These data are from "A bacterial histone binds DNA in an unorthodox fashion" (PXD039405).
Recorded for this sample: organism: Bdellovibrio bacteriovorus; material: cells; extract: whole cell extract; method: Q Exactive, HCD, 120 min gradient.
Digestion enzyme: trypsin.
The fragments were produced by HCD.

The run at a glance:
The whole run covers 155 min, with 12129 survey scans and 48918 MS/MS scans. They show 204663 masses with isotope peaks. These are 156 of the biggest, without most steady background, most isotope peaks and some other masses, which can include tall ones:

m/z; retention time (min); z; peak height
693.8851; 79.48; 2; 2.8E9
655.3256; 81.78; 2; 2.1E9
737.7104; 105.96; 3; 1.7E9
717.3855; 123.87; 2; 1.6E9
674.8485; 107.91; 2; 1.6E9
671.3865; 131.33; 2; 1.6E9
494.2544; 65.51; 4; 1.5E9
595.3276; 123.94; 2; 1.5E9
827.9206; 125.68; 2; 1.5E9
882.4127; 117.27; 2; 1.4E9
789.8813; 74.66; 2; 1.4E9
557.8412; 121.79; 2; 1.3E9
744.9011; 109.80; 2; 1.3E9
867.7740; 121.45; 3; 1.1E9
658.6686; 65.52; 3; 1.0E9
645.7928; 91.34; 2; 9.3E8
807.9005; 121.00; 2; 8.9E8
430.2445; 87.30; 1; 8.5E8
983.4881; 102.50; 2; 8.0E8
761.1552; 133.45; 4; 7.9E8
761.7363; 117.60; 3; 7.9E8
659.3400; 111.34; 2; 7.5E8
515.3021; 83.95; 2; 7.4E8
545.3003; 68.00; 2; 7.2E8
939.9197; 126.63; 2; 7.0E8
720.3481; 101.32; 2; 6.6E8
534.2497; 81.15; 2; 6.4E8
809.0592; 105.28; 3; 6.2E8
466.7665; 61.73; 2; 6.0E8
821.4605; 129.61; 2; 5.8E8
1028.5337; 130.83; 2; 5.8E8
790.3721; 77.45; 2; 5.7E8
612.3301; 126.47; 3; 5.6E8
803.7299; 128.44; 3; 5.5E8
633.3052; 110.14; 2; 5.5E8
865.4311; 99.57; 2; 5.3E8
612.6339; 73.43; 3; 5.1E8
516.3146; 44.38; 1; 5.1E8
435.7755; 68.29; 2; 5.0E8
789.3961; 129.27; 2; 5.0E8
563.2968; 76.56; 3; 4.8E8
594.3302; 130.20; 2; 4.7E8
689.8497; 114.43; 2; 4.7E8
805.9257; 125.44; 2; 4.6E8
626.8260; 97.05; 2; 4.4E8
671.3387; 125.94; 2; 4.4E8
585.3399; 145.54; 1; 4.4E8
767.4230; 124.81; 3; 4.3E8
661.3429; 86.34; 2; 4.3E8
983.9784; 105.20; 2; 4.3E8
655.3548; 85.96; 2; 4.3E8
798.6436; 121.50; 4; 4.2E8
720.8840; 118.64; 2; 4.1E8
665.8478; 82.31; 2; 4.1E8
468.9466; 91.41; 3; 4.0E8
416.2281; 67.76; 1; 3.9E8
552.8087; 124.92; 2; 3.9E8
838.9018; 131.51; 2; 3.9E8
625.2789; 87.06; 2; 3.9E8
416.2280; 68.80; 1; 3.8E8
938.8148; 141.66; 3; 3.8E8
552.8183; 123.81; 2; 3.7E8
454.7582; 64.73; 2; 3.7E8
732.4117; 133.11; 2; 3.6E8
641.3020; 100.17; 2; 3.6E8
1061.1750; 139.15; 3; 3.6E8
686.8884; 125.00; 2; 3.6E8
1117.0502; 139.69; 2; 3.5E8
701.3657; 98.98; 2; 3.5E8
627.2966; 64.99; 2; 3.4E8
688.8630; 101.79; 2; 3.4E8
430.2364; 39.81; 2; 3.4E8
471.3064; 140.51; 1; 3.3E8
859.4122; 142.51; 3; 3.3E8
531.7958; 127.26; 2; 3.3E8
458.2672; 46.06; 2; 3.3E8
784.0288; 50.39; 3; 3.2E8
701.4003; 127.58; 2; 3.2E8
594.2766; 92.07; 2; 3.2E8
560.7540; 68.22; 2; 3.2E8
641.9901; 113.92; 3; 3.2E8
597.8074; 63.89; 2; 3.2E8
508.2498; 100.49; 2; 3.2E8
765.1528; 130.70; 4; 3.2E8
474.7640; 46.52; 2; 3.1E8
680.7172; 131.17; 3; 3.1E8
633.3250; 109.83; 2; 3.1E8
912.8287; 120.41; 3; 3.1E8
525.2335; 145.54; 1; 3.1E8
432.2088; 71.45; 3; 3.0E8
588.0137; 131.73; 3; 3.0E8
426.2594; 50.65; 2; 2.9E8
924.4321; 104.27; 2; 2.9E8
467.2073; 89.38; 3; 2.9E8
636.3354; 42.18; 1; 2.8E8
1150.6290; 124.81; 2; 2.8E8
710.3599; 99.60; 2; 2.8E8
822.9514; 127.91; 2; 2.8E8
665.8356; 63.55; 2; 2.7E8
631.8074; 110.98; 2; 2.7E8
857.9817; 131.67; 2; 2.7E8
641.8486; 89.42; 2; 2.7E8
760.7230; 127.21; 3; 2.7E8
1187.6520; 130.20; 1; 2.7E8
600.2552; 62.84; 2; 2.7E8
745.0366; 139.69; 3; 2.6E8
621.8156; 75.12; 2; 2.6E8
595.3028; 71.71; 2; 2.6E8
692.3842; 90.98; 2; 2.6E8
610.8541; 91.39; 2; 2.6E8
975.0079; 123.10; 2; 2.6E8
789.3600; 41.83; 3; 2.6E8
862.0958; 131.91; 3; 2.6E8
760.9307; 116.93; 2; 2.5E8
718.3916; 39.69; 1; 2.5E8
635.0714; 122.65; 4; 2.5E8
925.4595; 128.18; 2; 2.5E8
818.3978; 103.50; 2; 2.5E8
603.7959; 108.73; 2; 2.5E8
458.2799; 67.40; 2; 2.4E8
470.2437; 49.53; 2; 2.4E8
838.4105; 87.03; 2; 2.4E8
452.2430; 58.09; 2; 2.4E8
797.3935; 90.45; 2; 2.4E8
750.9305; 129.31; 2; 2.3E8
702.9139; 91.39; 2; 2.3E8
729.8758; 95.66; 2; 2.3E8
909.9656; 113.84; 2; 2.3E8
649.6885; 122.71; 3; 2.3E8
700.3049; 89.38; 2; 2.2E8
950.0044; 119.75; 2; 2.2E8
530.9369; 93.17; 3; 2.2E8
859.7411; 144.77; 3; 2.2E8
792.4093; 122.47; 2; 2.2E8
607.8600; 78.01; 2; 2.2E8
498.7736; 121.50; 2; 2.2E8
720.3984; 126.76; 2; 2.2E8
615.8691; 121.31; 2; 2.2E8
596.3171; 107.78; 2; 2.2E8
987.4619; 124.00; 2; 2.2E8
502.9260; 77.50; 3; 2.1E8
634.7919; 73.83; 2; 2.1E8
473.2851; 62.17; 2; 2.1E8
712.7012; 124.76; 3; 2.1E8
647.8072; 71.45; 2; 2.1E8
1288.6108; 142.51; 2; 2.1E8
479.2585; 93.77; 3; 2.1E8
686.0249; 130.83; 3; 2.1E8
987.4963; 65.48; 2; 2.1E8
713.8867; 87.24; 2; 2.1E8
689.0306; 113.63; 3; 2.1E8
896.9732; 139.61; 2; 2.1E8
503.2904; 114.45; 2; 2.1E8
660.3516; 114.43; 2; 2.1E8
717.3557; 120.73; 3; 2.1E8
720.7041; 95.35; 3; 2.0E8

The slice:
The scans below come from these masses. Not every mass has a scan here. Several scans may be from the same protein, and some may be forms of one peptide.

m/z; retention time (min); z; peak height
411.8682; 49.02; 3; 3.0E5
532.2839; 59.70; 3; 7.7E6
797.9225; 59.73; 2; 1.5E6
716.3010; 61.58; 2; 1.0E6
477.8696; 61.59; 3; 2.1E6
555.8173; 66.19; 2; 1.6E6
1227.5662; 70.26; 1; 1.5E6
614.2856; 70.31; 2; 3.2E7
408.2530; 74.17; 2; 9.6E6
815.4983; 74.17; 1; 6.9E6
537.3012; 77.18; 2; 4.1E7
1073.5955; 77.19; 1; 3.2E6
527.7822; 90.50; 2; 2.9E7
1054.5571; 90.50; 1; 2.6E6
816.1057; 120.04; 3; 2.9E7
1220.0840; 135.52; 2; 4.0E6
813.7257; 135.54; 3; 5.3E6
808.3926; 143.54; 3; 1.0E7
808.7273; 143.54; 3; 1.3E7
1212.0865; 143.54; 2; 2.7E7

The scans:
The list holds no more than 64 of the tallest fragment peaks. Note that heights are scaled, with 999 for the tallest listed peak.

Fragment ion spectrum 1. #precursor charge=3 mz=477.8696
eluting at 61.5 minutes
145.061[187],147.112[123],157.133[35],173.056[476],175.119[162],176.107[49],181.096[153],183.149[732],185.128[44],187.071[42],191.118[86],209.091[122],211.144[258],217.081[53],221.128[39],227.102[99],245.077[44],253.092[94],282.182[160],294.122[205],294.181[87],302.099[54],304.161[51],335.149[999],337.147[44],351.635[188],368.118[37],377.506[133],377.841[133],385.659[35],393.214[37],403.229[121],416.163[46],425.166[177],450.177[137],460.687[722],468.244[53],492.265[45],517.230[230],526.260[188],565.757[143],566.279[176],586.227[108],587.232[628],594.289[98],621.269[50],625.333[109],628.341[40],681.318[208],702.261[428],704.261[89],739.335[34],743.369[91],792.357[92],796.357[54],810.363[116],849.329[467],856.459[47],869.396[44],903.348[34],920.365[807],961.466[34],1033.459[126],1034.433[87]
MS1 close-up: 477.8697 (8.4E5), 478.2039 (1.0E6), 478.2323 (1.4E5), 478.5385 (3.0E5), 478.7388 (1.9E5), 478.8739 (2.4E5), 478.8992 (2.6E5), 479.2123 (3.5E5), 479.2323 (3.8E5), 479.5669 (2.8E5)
Best match: GDEPIAFDHDC(+57.02)R
Assignment confidence: confident, 99%
From: Succinate dehydrogenase subunit B (sdhB, Q6MRP9)
Fragment assignments: 145.061 is a2; 157.133 is internal-IA-CO; 173.056 is b2; 175.119 is y1; 183.149 is internal-PI-CO; 185.128 is internal-IA; 209.091 is internal-EP-H2O; 211.144 is internal-PI; 217.081 is y3-NH3^2+; 227.102 is internal-EP; 245.077 is internal-DE; 253.092 is internal-DH; 282.182 is internal-PIA; 294.122 is y4^2+; 302.099 is b3; 335.149 is y2; 351.635 is y5^2+; 368.118 is internal-DHD; 377.506 is y9^3+; 377.841 is y9^3+ M+1; 416.163 is y6-H2O^2+; 425.166 is y6^2+; 450.177 is y3; 460.687 is y7^2+; 517.230 is y8^2+; 565.757 is y9^2+; 587.232 is y4; 621.269 is y10-H2O^2+; 702.261 is y5; 849.329 is y6; 903.348 is y7-NH3; 920.365 is y7; 1033.459 is y8

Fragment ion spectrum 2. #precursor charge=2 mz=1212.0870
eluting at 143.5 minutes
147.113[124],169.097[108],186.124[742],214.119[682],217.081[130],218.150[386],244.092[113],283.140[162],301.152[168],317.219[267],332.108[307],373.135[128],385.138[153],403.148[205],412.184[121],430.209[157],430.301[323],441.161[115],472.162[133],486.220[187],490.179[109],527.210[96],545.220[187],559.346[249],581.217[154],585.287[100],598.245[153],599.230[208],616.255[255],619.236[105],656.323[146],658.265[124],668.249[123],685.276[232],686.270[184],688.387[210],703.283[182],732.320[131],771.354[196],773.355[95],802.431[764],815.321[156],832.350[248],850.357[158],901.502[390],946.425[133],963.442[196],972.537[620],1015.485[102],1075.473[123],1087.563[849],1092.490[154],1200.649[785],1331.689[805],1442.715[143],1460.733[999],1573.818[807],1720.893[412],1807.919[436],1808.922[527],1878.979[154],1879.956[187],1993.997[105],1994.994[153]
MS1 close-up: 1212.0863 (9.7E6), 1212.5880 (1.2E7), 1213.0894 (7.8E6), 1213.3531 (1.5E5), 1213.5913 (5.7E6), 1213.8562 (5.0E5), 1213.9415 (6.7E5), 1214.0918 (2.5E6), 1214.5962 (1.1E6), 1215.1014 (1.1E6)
Best match: NVSEDASFLEMLDAVNEELVAK
Assignment confidence: confident, 99%
From: Succinate dehydrogenase subunit B (sdhB, Q6MRP9)
Fragment assignments: 147.113 is y1; 186.124 is a2; 214.119 is b2; 217.081 is internal-SE; 218.150 is y2; 244.092 is internal-NE; 283.140 is b3-H2O; 301.152 is b3; 317.219 is y3; 332.108 is internal-SED; 373.135 is internal-NEE; 403.148 is internal-SEDA; 412.184 is b4-H2O; 430.301 is y4; 486.220 is internal-NEEL; 527.210 is b5-H2O; 545.220 is b5; 559.346 is y5; 598.245 is b6-H2O; 599.230 is b6-NH3; 616.255 is b6; 685.276 is b7-H2O; 686.270 is b7-NH3; 688.387 is y6; 703.283 is b7; 802.431 is y7; 832.350 is b8-H2O; 850.357 is b8; 901.502 is y8; 946.425 is b9-NH3; 963.442 is b9; 972.537 is y9; 1087.563 is y10; 1092.490 is b10; 1200.649 is y11; 1331.689 is y12; 1442.715 is y13-H2O; 1460.733 is y13; 1573.818 is y14; 1720.893 is y15; 1807.919 is y16; 1808.922 is y16 M+1; 1993.997 is y18; 1994.994 is y18 M+1

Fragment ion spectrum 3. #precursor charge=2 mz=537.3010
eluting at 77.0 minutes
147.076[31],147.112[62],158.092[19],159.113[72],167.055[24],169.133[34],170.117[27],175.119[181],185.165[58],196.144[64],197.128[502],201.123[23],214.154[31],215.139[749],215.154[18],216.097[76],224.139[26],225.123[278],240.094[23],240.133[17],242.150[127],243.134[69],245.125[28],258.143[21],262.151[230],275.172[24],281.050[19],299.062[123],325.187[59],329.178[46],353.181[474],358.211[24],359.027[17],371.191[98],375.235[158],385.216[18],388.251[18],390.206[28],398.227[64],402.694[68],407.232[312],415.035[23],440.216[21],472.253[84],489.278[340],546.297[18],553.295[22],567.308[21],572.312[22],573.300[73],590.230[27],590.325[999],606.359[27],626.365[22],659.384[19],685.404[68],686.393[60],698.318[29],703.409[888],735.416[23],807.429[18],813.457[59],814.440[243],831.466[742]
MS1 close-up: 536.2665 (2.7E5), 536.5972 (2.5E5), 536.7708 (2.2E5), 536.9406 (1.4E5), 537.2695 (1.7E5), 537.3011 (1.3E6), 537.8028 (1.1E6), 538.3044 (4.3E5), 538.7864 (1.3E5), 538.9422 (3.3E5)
Best match: EIQLTNISR
Assignment confidence: confident, 99%
From: Succinate dehydrogenase subunit B (sdhB, Q6MRP9)
Fragment assignments: 158.092 is y1-NH3; 175.119 is y1; 201.123 is internal-IS; 214.154 is internal-IQ-CO; 215.139 is a2; 216.097 is internal-TN; 225.123 is b2-H2O; 242.150 is internal-IQ; 243.134 is b2; 245.125 is y2-NH3; 262.151 is y2; 353.181 is b3-H2O; 358.211 is y3-NH3; 371.191 is b3; 375.235 is y3; 407.232 is y7-H2O^2+; 472.253 is y4-NH3; 489.278 is y4; 567.308 is b5-H2O; 572.312 is y5-H2O; 573.300 is y5-NH3; 590.325 is y5; 685.404 is y6-H2O; 703.409 is y6; 813.457 is y7-H2O; 814.440 is y7-NH3; 831.466 is y7

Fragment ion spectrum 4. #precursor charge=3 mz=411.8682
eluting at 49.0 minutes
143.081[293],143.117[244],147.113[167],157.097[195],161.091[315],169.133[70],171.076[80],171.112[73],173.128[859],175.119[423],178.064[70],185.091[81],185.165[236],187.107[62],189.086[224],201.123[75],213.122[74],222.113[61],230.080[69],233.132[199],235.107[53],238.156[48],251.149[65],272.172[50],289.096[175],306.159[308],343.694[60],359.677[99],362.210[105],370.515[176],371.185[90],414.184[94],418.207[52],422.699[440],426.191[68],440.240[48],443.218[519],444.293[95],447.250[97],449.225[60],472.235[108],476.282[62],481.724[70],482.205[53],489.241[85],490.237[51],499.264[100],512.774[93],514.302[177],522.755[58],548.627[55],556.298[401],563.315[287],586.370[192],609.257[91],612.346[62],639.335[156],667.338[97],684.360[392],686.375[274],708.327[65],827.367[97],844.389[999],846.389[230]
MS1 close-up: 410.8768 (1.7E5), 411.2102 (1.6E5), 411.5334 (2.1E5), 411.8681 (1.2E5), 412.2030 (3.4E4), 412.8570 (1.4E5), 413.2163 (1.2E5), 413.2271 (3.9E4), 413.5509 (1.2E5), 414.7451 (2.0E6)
Best match: STTVC(+57.02)QLHMR as its M+1 isotope
Assignment confidence: confident, 99%
From: Succinate dehydrogenase subunit B (sdhB, Q6MRP9)
Fragment assignments: 161.091 is a2; 171.076 is b2-H2O; 173.128 is internal-TV-CO; 175.119 is y1; 189.086 is b2; 201.123 is internal-TV; 222.113 is y3^2+; 251.149 is internal-LH; 289.096 is internal-C(+57.02)Q; 306.159 is y2; 414.184 is y6-NH3^2+; 422.699 is y6^2+; 426.191 is y3-NH3; 443.218 is y3; 472.235 is y7^2+; 522.755 is y8^2+; 556.298 is y4; 667.338 is y5-NH3; 684.360 is y5; 827.367 is y6-NH3; 844.389 is y6

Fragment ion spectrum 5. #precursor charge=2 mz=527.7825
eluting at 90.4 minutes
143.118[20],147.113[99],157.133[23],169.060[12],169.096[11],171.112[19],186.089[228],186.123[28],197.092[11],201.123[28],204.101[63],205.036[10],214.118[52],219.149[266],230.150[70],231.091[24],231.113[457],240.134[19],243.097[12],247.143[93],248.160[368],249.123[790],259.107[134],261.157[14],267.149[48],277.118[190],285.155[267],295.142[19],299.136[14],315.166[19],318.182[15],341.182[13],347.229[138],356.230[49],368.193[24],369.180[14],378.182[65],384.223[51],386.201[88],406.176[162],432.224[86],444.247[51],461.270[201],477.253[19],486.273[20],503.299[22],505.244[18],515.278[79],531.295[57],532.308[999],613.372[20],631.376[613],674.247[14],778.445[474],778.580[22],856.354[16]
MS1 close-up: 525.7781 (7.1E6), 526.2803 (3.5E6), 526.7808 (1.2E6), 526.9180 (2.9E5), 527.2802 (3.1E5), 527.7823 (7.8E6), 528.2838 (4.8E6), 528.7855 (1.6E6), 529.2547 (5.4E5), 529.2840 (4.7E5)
Best match: EFFVANVTK
Assignment confidence: confident, 99%
From: Succinate dehydrogenase subunit B (sdhB, Q6MRP9)
Fragment assignments: 143.118 is internal-VA-CO; 147.113 is y1; 171.112 is internal-VA; 186.089 is internal-AN; 186.123 is internal-NV-CO; 201.123 is internal-VT; 214.118 is internal-NV; 219.149 is internal-FV-CO; 230.150 is y2-H2O; 247.143 is internal-FV; 248.160 is y2; 249.123 is a2; 259.107 is b2-H2O; 267.149 is internal-FF-CO; 277.118 is b2; 285.155 is internal-VAN; 295.142 is internal-FF; 315.166 is internal-NVT; 318.182 is internal-FVA; 347.229 is y3; 384.223 is internal-VANV; 386.201 is internal-ANVT; 406.176 is b3-H2O; 432.224 is internal-FVAN; 444.247 is y4-NH3; 461.270 is y4; 505.244 is b4-H2O; 515.278 is y5-NH3; 532.308 is y5; 613.372 is y6-H2O; 631.376 is y6; 778.445 is y7

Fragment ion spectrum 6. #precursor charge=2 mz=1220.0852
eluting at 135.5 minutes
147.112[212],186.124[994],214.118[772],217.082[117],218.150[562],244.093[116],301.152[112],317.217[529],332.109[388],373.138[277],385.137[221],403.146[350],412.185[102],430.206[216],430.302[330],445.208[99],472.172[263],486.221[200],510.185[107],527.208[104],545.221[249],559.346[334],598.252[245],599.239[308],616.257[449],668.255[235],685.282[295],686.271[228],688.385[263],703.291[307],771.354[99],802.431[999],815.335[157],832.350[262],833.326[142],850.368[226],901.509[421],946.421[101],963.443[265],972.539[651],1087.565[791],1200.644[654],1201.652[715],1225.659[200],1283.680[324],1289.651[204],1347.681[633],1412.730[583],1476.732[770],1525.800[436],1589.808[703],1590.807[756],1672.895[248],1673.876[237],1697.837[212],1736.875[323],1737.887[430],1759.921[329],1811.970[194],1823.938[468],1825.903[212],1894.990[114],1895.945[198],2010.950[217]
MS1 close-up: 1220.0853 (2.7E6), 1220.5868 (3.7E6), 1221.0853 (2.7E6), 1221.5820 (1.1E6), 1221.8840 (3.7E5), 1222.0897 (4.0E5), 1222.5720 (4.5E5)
Against scan 2, the neutral mass is about 16.00 Da heavier. Shared peaks include that scan's y4, y5, y6, y7, y8, y9, y10 and y11. Moved by the same mass: scan 2's y12 to 1347.681, y13 to 1476.732, y14 to 1589.808, y15 to 1736.875.
Best match: NVSEDASFLEM(+15.99)LDAVNEELVAK
Assignment confidence: confident, 99%
From: Succinate dehydrogenase subunit B (sdhB, Q6MRP9)
Fragment assignments: 147.112 is y1; 186.124 is a2; 214.118 is b2; 217.082 is internal-SE; 218.150 is y2; 244.093 is internal-NE; 301.152 is b3; 317.217 is y3; 332.109 is internal-SED; 373.138 is internal-NEE; 403.146 is internal-SEDA; 412.185 is b4-H2O; 430.302 is y4; 486.221 is internal-NEEL; 527.208 is b5-H2O; 545.221 is b5; 559.346 is y5; 598.252 is b6-H2O; 599.239 is b6-NH3; 616.257 is b6; 685.282 is b7-H2O; 686.271 is b7-NH3; 688.385 is y6; 703.291 is b7; 802.431 is y7; 832.350 is b8-H2O; 833.326 is b8-NH3; 850.368 is b8; 901.509 is y8; 946.421 is b9-NH3; 963.443 is b9; 972.539 is y9; 1087.565 is y10; 1200.644 is y11; 1201.652 is y11 M+1; 1283.680 is y12-CH4SO; 1347.681 is y12; 1412.730 is y13-CH4SO; 1476.732 is y13; 1589.808 is y14; 1590.807 is y14 M+1; 1736.875 is y15; 1737.887 is y15 M+1; 1759.921 is y16-CH4SO

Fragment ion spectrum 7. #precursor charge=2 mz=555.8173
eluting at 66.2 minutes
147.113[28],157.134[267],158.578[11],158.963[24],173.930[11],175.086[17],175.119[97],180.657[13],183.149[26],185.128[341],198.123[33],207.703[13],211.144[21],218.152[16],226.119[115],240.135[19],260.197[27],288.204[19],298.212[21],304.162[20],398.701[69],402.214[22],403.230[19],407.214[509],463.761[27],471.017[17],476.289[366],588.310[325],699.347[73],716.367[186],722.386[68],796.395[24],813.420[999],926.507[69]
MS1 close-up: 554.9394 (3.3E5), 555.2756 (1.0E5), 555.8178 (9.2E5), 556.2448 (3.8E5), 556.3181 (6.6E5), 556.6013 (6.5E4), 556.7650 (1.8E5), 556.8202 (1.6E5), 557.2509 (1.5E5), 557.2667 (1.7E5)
Best match: ALLPQGQVER
Assignment confidence: confident, 99%
From: Succinate dehydrogenase subunit B (sdhB, Q6MRP9)
Fragment assignments: 157.134 is a2; 175.119 is y1; 183.149 is internal-LP-CO; 185.128 is b2; 198.123 is internal-PQ-CO; 211.144 is internal-LP; 226.119 is internal-PQ; 298.212 is b3; 304.162 is y2; 398.701 is y7-NH3^2+; 403.230 is y3; 407.214 is y7^2+; 588.310 is y5; 699.347 is y6-NH3; 716.367 is y6; 796.395 is y7-NH3; 813.420 is y7; 926.507 is y8

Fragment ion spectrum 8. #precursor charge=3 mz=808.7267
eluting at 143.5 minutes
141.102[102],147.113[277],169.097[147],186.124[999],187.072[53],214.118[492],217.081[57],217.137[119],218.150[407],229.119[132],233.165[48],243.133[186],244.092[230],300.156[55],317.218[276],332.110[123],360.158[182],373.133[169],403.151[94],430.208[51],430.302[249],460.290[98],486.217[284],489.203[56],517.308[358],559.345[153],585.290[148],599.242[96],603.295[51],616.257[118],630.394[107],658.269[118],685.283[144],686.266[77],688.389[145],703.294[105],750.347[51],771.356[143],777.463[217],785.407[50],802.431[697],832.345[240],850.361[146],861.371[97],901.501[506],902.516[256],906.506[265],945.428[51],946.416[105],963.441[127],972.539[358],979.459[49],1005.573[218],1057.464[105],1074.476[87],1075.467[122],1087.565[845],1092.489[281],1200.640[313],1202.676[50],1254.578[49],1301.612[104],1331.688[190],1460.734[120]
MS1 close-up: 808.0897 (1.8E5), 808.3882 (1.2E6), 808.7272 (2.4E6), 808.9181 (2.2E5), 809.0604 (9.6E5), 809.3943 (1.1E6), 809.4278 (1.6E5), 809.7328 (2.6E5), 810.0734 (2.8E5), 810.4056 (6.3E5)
Best match: NVSEDASFLEMLDAVNEELVAK as its M+1 isotope
Assignment confidence: confident, 99%
From: Succinate dehydrogenase subunit B (sdhB, Q6MRP9)
Fragment assignments: 147.113 is y1; 186.124 is a2; 187.072 is internal-DA; 214.118 is b2; 217.081 is internal-SE; 218.150 is y2; 229.119 is internal-LD; 243.133 is internal-LE; 244.092 is internal-NE; 300.156 is internal-LDA; 317.218 is y3; 332.110 is internal-SED; 360.158 is internal-MLD; 373.133 is internal-NEE; 430.302 is y4; 486.217 is internal-NEEL; 489.203 is internal-EMLD; 559.345 is y5; 616.257 is b6; 685.283 is b7-H2O; 686.266 is b7-NH3; 688.389 is y6; 703.294 is b7; 785.407 is y7-NH3; 802.431 is y7; 832.345 is b8-H2O; 850.361 is b8; 901.501 is y8; 945.428 is b9-H2O; 946.416 is b9-NH3; 963.441 is b9; 972.539 is y9; 1074.476 is b10-H2O; 1075.467 is b10-NH3; 1087.565 is y10; 1092.489 is b10; 1200.640 is y11; 1331.688 is y12; 1460.734 is y13

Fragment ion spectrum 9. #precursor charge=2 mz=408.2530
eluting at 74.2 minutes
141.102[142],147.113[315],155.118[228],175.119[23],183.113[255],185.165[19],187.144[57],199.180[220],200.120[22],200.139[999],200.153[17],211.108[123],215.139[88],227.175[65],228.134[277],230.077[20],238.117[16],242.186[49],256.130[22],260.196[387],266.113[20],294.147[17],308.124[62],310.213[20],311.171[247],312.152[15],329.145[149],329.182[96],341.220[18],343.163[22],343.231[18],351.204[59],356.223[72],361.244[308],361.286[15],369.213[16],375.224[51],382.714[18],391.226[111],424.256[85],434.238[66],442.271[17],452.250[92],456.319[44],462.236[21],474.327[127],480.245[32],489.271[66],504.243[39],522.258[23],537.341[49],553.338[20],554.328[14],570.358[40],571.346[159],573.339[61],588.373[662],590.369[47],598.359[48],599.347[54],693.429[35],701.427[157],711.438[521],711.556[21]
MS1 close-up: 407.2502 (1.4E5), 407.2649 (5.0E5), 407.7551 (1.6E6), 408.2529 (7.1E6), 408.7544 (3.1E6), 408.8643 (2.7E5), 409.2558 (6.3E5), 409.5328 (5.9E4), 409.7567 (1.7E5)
Best match: NINLTLK
Assignment confidence: confident, 99%
From: Succinate dehydrogenase subunit B (sdhB, Q6MRP9)
Fragment assignments: 147.113 is y1; 187.144 is internal-LT-CO; 200.139 is a2; 211.108 is b2-NH3; 215.139 is internal-LT; 228.134 is b2; 242.186 is y2-H2O; 260.196 is y2; 311.171 is internal-NLT-H2O; 329.182 is internal-NLT; 341.220 is internal-INL; 343.231 is y3-H2O; 361.244 is y3; 456.319 is y4-H2O; 474.327 is y4; 570.358 is y5-H2O; 571.346 is y5-NH3; 588.373 is y5

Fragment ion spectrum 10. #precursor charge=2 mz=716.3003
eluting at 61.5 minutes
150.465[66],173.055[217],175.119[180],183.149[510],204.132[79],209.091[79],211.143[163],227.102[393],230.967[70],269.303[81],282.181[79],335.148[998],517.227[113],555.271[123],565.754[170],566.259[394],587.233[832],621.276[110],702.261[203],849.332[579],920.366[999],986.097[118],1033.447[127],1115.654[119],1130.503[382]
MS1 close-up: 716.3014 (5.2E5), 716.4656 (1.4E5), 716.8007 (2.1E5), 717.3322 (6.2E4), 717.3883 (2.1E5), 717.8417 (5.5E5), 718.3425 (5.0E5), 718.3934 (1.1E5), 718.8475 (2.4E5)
Same neutral mass as scan 1, at another charge and at about the same time. The peaks in common include scan 1's y2, y4, y5, y6, y7, y8, y8^2+ and y9^2+.
Best match: GDEPIAFDHDC(+57.02)R
Assignment confidence: confident, 99%
From: Succinate dehydrogenase subunit B (sdhB, Q6MRP9)
Fragment assignments: 173.055 is b2; 175.119 is y1; 183.149 is internal-PI-CO; 209.091 is internal-EP-H2O; 211.143 is internal-PI; 227.102 is internal-EP; 282.181 is internal-PIA; 335.148 is y2; 517.227 is y8^2+; 565.754 is y9^2+; 587.233 is y4; 621.276 is y10-H2O^2+; 702.261 is y5; 849.332 is y6; 920.366 is y7; 1033.447 is y8; 1130.503 is y9

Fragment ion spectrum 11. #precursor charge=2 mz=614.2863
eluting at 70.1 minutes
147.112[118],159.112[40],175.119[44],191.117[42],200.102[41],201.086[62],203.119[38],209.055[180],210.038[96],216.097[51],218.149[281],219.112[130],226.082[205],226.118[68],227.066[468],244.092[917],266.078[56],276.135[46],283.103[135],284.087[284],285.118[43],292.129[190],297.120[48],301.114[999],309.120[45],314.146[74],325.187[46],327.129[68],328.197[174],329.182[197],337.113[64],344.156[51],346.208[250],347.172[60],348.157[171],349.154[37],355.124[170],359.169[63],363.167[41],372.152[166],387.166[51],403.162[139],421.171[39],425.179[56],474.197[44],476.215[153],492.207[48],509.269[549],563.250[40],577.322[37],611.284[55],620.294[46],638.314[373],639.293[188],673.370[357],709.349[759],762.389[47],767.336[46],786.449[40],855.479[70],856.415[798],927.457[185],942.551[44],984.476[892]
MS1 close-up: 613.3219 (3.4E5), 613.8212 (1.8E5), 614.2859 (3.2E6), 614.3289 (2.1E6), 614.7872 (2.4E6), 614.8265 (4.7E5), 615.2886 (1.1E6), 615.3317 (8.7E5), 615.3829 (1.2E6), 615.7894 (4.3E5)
Best match: DQGAFAEYQAK
Assignment confidence: confident, 99%
From: Succinate dehydrogenase subunit B (sdhB, Q6MRP9)
Fragment assignments: 147.112 is y1; 191.117 is internal-AF-CO; 200.102 is internal-QA; 201.086 is internal-AE; 216.097 is a2; 218.149 is y2; 219.112 is internal-AF; 226.082 is b2-H2O; 227.066 is b2-NH3; 244.092 is b2; 276.135 is internal-GAF; 283.103 is b3-H2O; 284.087 is b3-NH3; 292.129 is internal-YQ; 301.114 is b3; 328.197 is y3-H2O; 329.182 is y3-NH3; 344.156 is a4; 346.208 is y3; 347.172 is internal-GAFA; 348.157 is internal-FAE; 355.124 is b4-NH3; 363.167 is internal-YQA; 372.152 is b4; 403.162 is internal-EYQ-H2O; 421.171 is internal-EYQ; 492.207 is internal-AEYQ; 509.269 is y4; 638.314 is y5; 709.349 is y6; 856.415 is y7; 927.457 is y8; 984.476 is y9

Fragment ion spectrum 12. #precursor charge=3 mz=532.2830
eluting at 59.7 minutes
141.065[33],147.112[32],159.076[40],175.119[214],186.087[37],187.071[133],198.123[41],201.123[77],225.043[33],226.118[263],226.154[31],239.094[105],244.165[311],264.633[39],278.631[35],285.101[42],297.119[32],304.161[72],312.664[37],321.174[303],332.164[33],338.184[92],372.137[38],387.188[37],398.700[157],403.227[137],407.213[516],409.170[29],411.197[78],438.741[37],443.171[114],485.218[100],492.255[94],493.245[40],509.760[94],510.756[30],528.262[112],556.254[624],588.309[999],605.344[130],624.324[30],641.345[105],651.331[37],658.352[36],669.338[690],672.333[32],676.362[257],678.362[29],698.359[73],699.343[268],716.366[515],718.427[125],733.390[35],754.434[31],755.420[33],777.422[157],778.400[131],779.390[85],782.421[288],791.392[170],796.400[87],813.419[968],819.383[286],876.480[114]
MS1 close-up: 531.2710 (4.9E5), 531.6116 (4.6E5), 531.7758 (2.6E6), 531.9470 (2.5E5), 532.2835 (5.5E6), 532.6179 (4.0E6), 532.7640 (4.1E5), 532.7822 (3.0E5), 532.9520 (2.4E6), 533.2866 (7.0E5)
Compared with scan 7, the neutral mass is about 484.21 Da heavier. The peaks in common include scan 7's y1, y2, y3, y5, y6, y7 and y7^2+. Shifted by that mass: that scan's b2 to 669.338 (b6 here), b3 to 782.421 (b7 here).
Best match: ISHM(+15.99)ALLPQGQVER
Assignment confidence: confident, 99%
From: Succinate dehydrogenase subunit B (sdhB, Q6MRP9)
Fragment assignments: 175.119 is y1; 186.087 is internal-QG; 198.123 is internal-PQ-CO; 201.123 is b2; 226.118 is internal-PQ; 278.631 is b5^2+; 285.101 is internal-HM(+15.99); 304.161 is y2; 332.164 is internal-M(+15.99)AL; 338.184 is b3; 398.700 is y7-NH3^2+; 403.227 is y3; 407.213 is y7^2+; 411.197 is internal-PQGQ; 443.171 is internal-SHM(+15.99)A; 485.218 is b4; 492.255 is b5-CH4SO; 528.262 is a5; 556.254 is b5; 588.309 is y5; 605.344 is b6-CH4SO; 641.345 is a6; 651.331 is b6-H2O; 669.338 is b6; 698.359 is y6-H2O; 699.343 is y6-NH3; 716.366 is y6; 718.427 is b7-CH4SO; 782.421 is b7; 796.400 is y7-NH3; 813.419 is y7

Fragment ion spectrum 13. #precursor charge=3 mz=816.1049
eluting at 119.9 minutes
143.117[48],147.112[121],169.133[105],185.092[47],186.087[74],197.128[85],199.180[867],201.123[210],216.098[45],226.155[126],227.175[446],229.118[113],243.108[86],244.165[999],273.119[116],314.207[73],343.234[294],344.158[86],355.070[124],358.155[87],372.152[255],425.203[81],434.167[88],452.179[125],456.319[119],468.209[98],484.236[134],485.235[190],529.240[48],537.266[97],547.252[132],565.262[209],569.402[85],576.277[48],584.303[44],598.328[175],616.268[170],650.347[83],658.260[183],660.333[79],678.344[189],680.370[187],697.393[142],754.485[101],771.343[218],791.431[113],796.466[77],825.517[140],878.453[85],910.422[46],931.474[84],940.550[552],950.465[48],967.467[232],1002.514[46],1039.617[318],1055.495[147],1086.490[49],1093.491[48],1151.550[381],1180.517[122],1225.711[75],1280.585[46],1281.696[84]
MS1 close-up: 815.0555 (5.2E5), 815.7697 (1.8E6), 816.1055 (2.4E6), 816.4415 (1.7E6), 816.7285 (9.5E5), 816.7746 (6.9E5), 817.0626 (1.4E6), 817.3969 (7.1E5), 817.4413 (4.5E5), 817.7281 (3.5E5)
Best match: IISSGGYISANTGNAVDANAILVPK as its M+1 isotope
Assignment confidence: confident, 98%
From: Succinate dehydrogenase subunit B (sdhB, Q6MRP9)
Fragment assignments: 147.112 is y1; 169.133 is internal-VP-CO; 186.087 is internal-AN; 197.128 is internal-VP; 199.180 is a2; 201.123 is internal-IS; 216.098 is internal-NT; 226.155 is y2-H2O; 227.175 is b2; 243.108 is internal-GNA; 244.165 is y2; 273.119 is internal-SAN; 314.207 is b3; 343.234 is y3; 344.158 is internal-ANTG; 372.152 is internal-DANA; 456.319 is y4; 569.402 is y5; 650.347 is a7; 660.333 is b7-H2O; 678.344 is b7; 754.485 is y7; 791.431 is b8; 825.517 is y8; 878.453 is b9; 931.474 is b10-H2O; 940.550 is y9; 1039.617 is y10; 1281.696 is y13

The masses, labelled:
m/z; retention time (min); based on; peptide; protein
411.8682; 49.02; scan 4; STTVC(+57.02)QLHMR as its M+1 isotope; sdhB
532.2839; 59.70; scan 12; ISHM(+15.99)ALLPQGQVER; sdhB
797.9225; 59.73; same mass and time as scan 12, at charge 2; ISHM(+15.99)ALLPQGQVER; sdhB
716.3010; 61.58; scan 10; GDEPIAFDHDC(+57.02)R; sdhB
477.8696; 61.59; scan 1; GDEPIAFDHDC(+57.02)R; sdhB
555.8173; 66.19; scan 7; ALLPQGQVER; sdhB
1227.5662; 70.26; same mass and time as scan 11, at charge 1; DQGAFAEYQAK; sdhB
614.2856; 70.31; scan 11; DQGAFAEYQAK; sdhB
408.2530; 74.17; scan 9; NINLTLK; sdhB
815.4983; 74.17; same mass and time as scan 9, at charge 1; NINLTLK; sdhB
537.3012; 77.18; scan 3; EIQLTNISR; sdhB
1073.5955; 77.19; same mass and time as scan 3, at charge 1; EIQLTNISR; sdhB
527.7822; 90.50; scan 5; EFFVANVTK; sdhB
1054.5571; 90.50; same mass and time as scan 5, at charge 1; EFFVANVTK; sdhB
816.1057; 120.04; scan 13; IISSGGYISANTGNAVDANAILVPK as its M+1 isotope; sdhB
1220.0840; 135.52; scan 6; NVSEDASFLEM(+15.99)LDAVNEELVAK; sdhB
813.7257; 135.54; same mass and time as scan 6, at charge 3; NVSEDASFLEM(+15.99)LDAVNEELVAK; sdhB
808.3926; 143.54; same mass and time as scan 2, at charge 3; NVSEDASFLEMLDAVNEELVAK; sdhB
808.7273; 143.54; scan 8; NVSEDASFLEMLDAVNEELVAK as its M+1 isotope; sdhB
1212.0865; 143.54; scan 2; NVSEDASFLEMLDAVNEELVAK; sdhB

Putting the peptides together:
- Scans 1, 2, 3, 4, 5, 6, 7, 8, 9, 10, 11, 12 and 13: 10 peptides of Succinate dehydrogenase subunit B (sdhB, Q6MRP9). These scans cover residues 5-11, 20-64, 85-94, 128-152, 187-200, 232-240 and 244-252 of its 262 residues.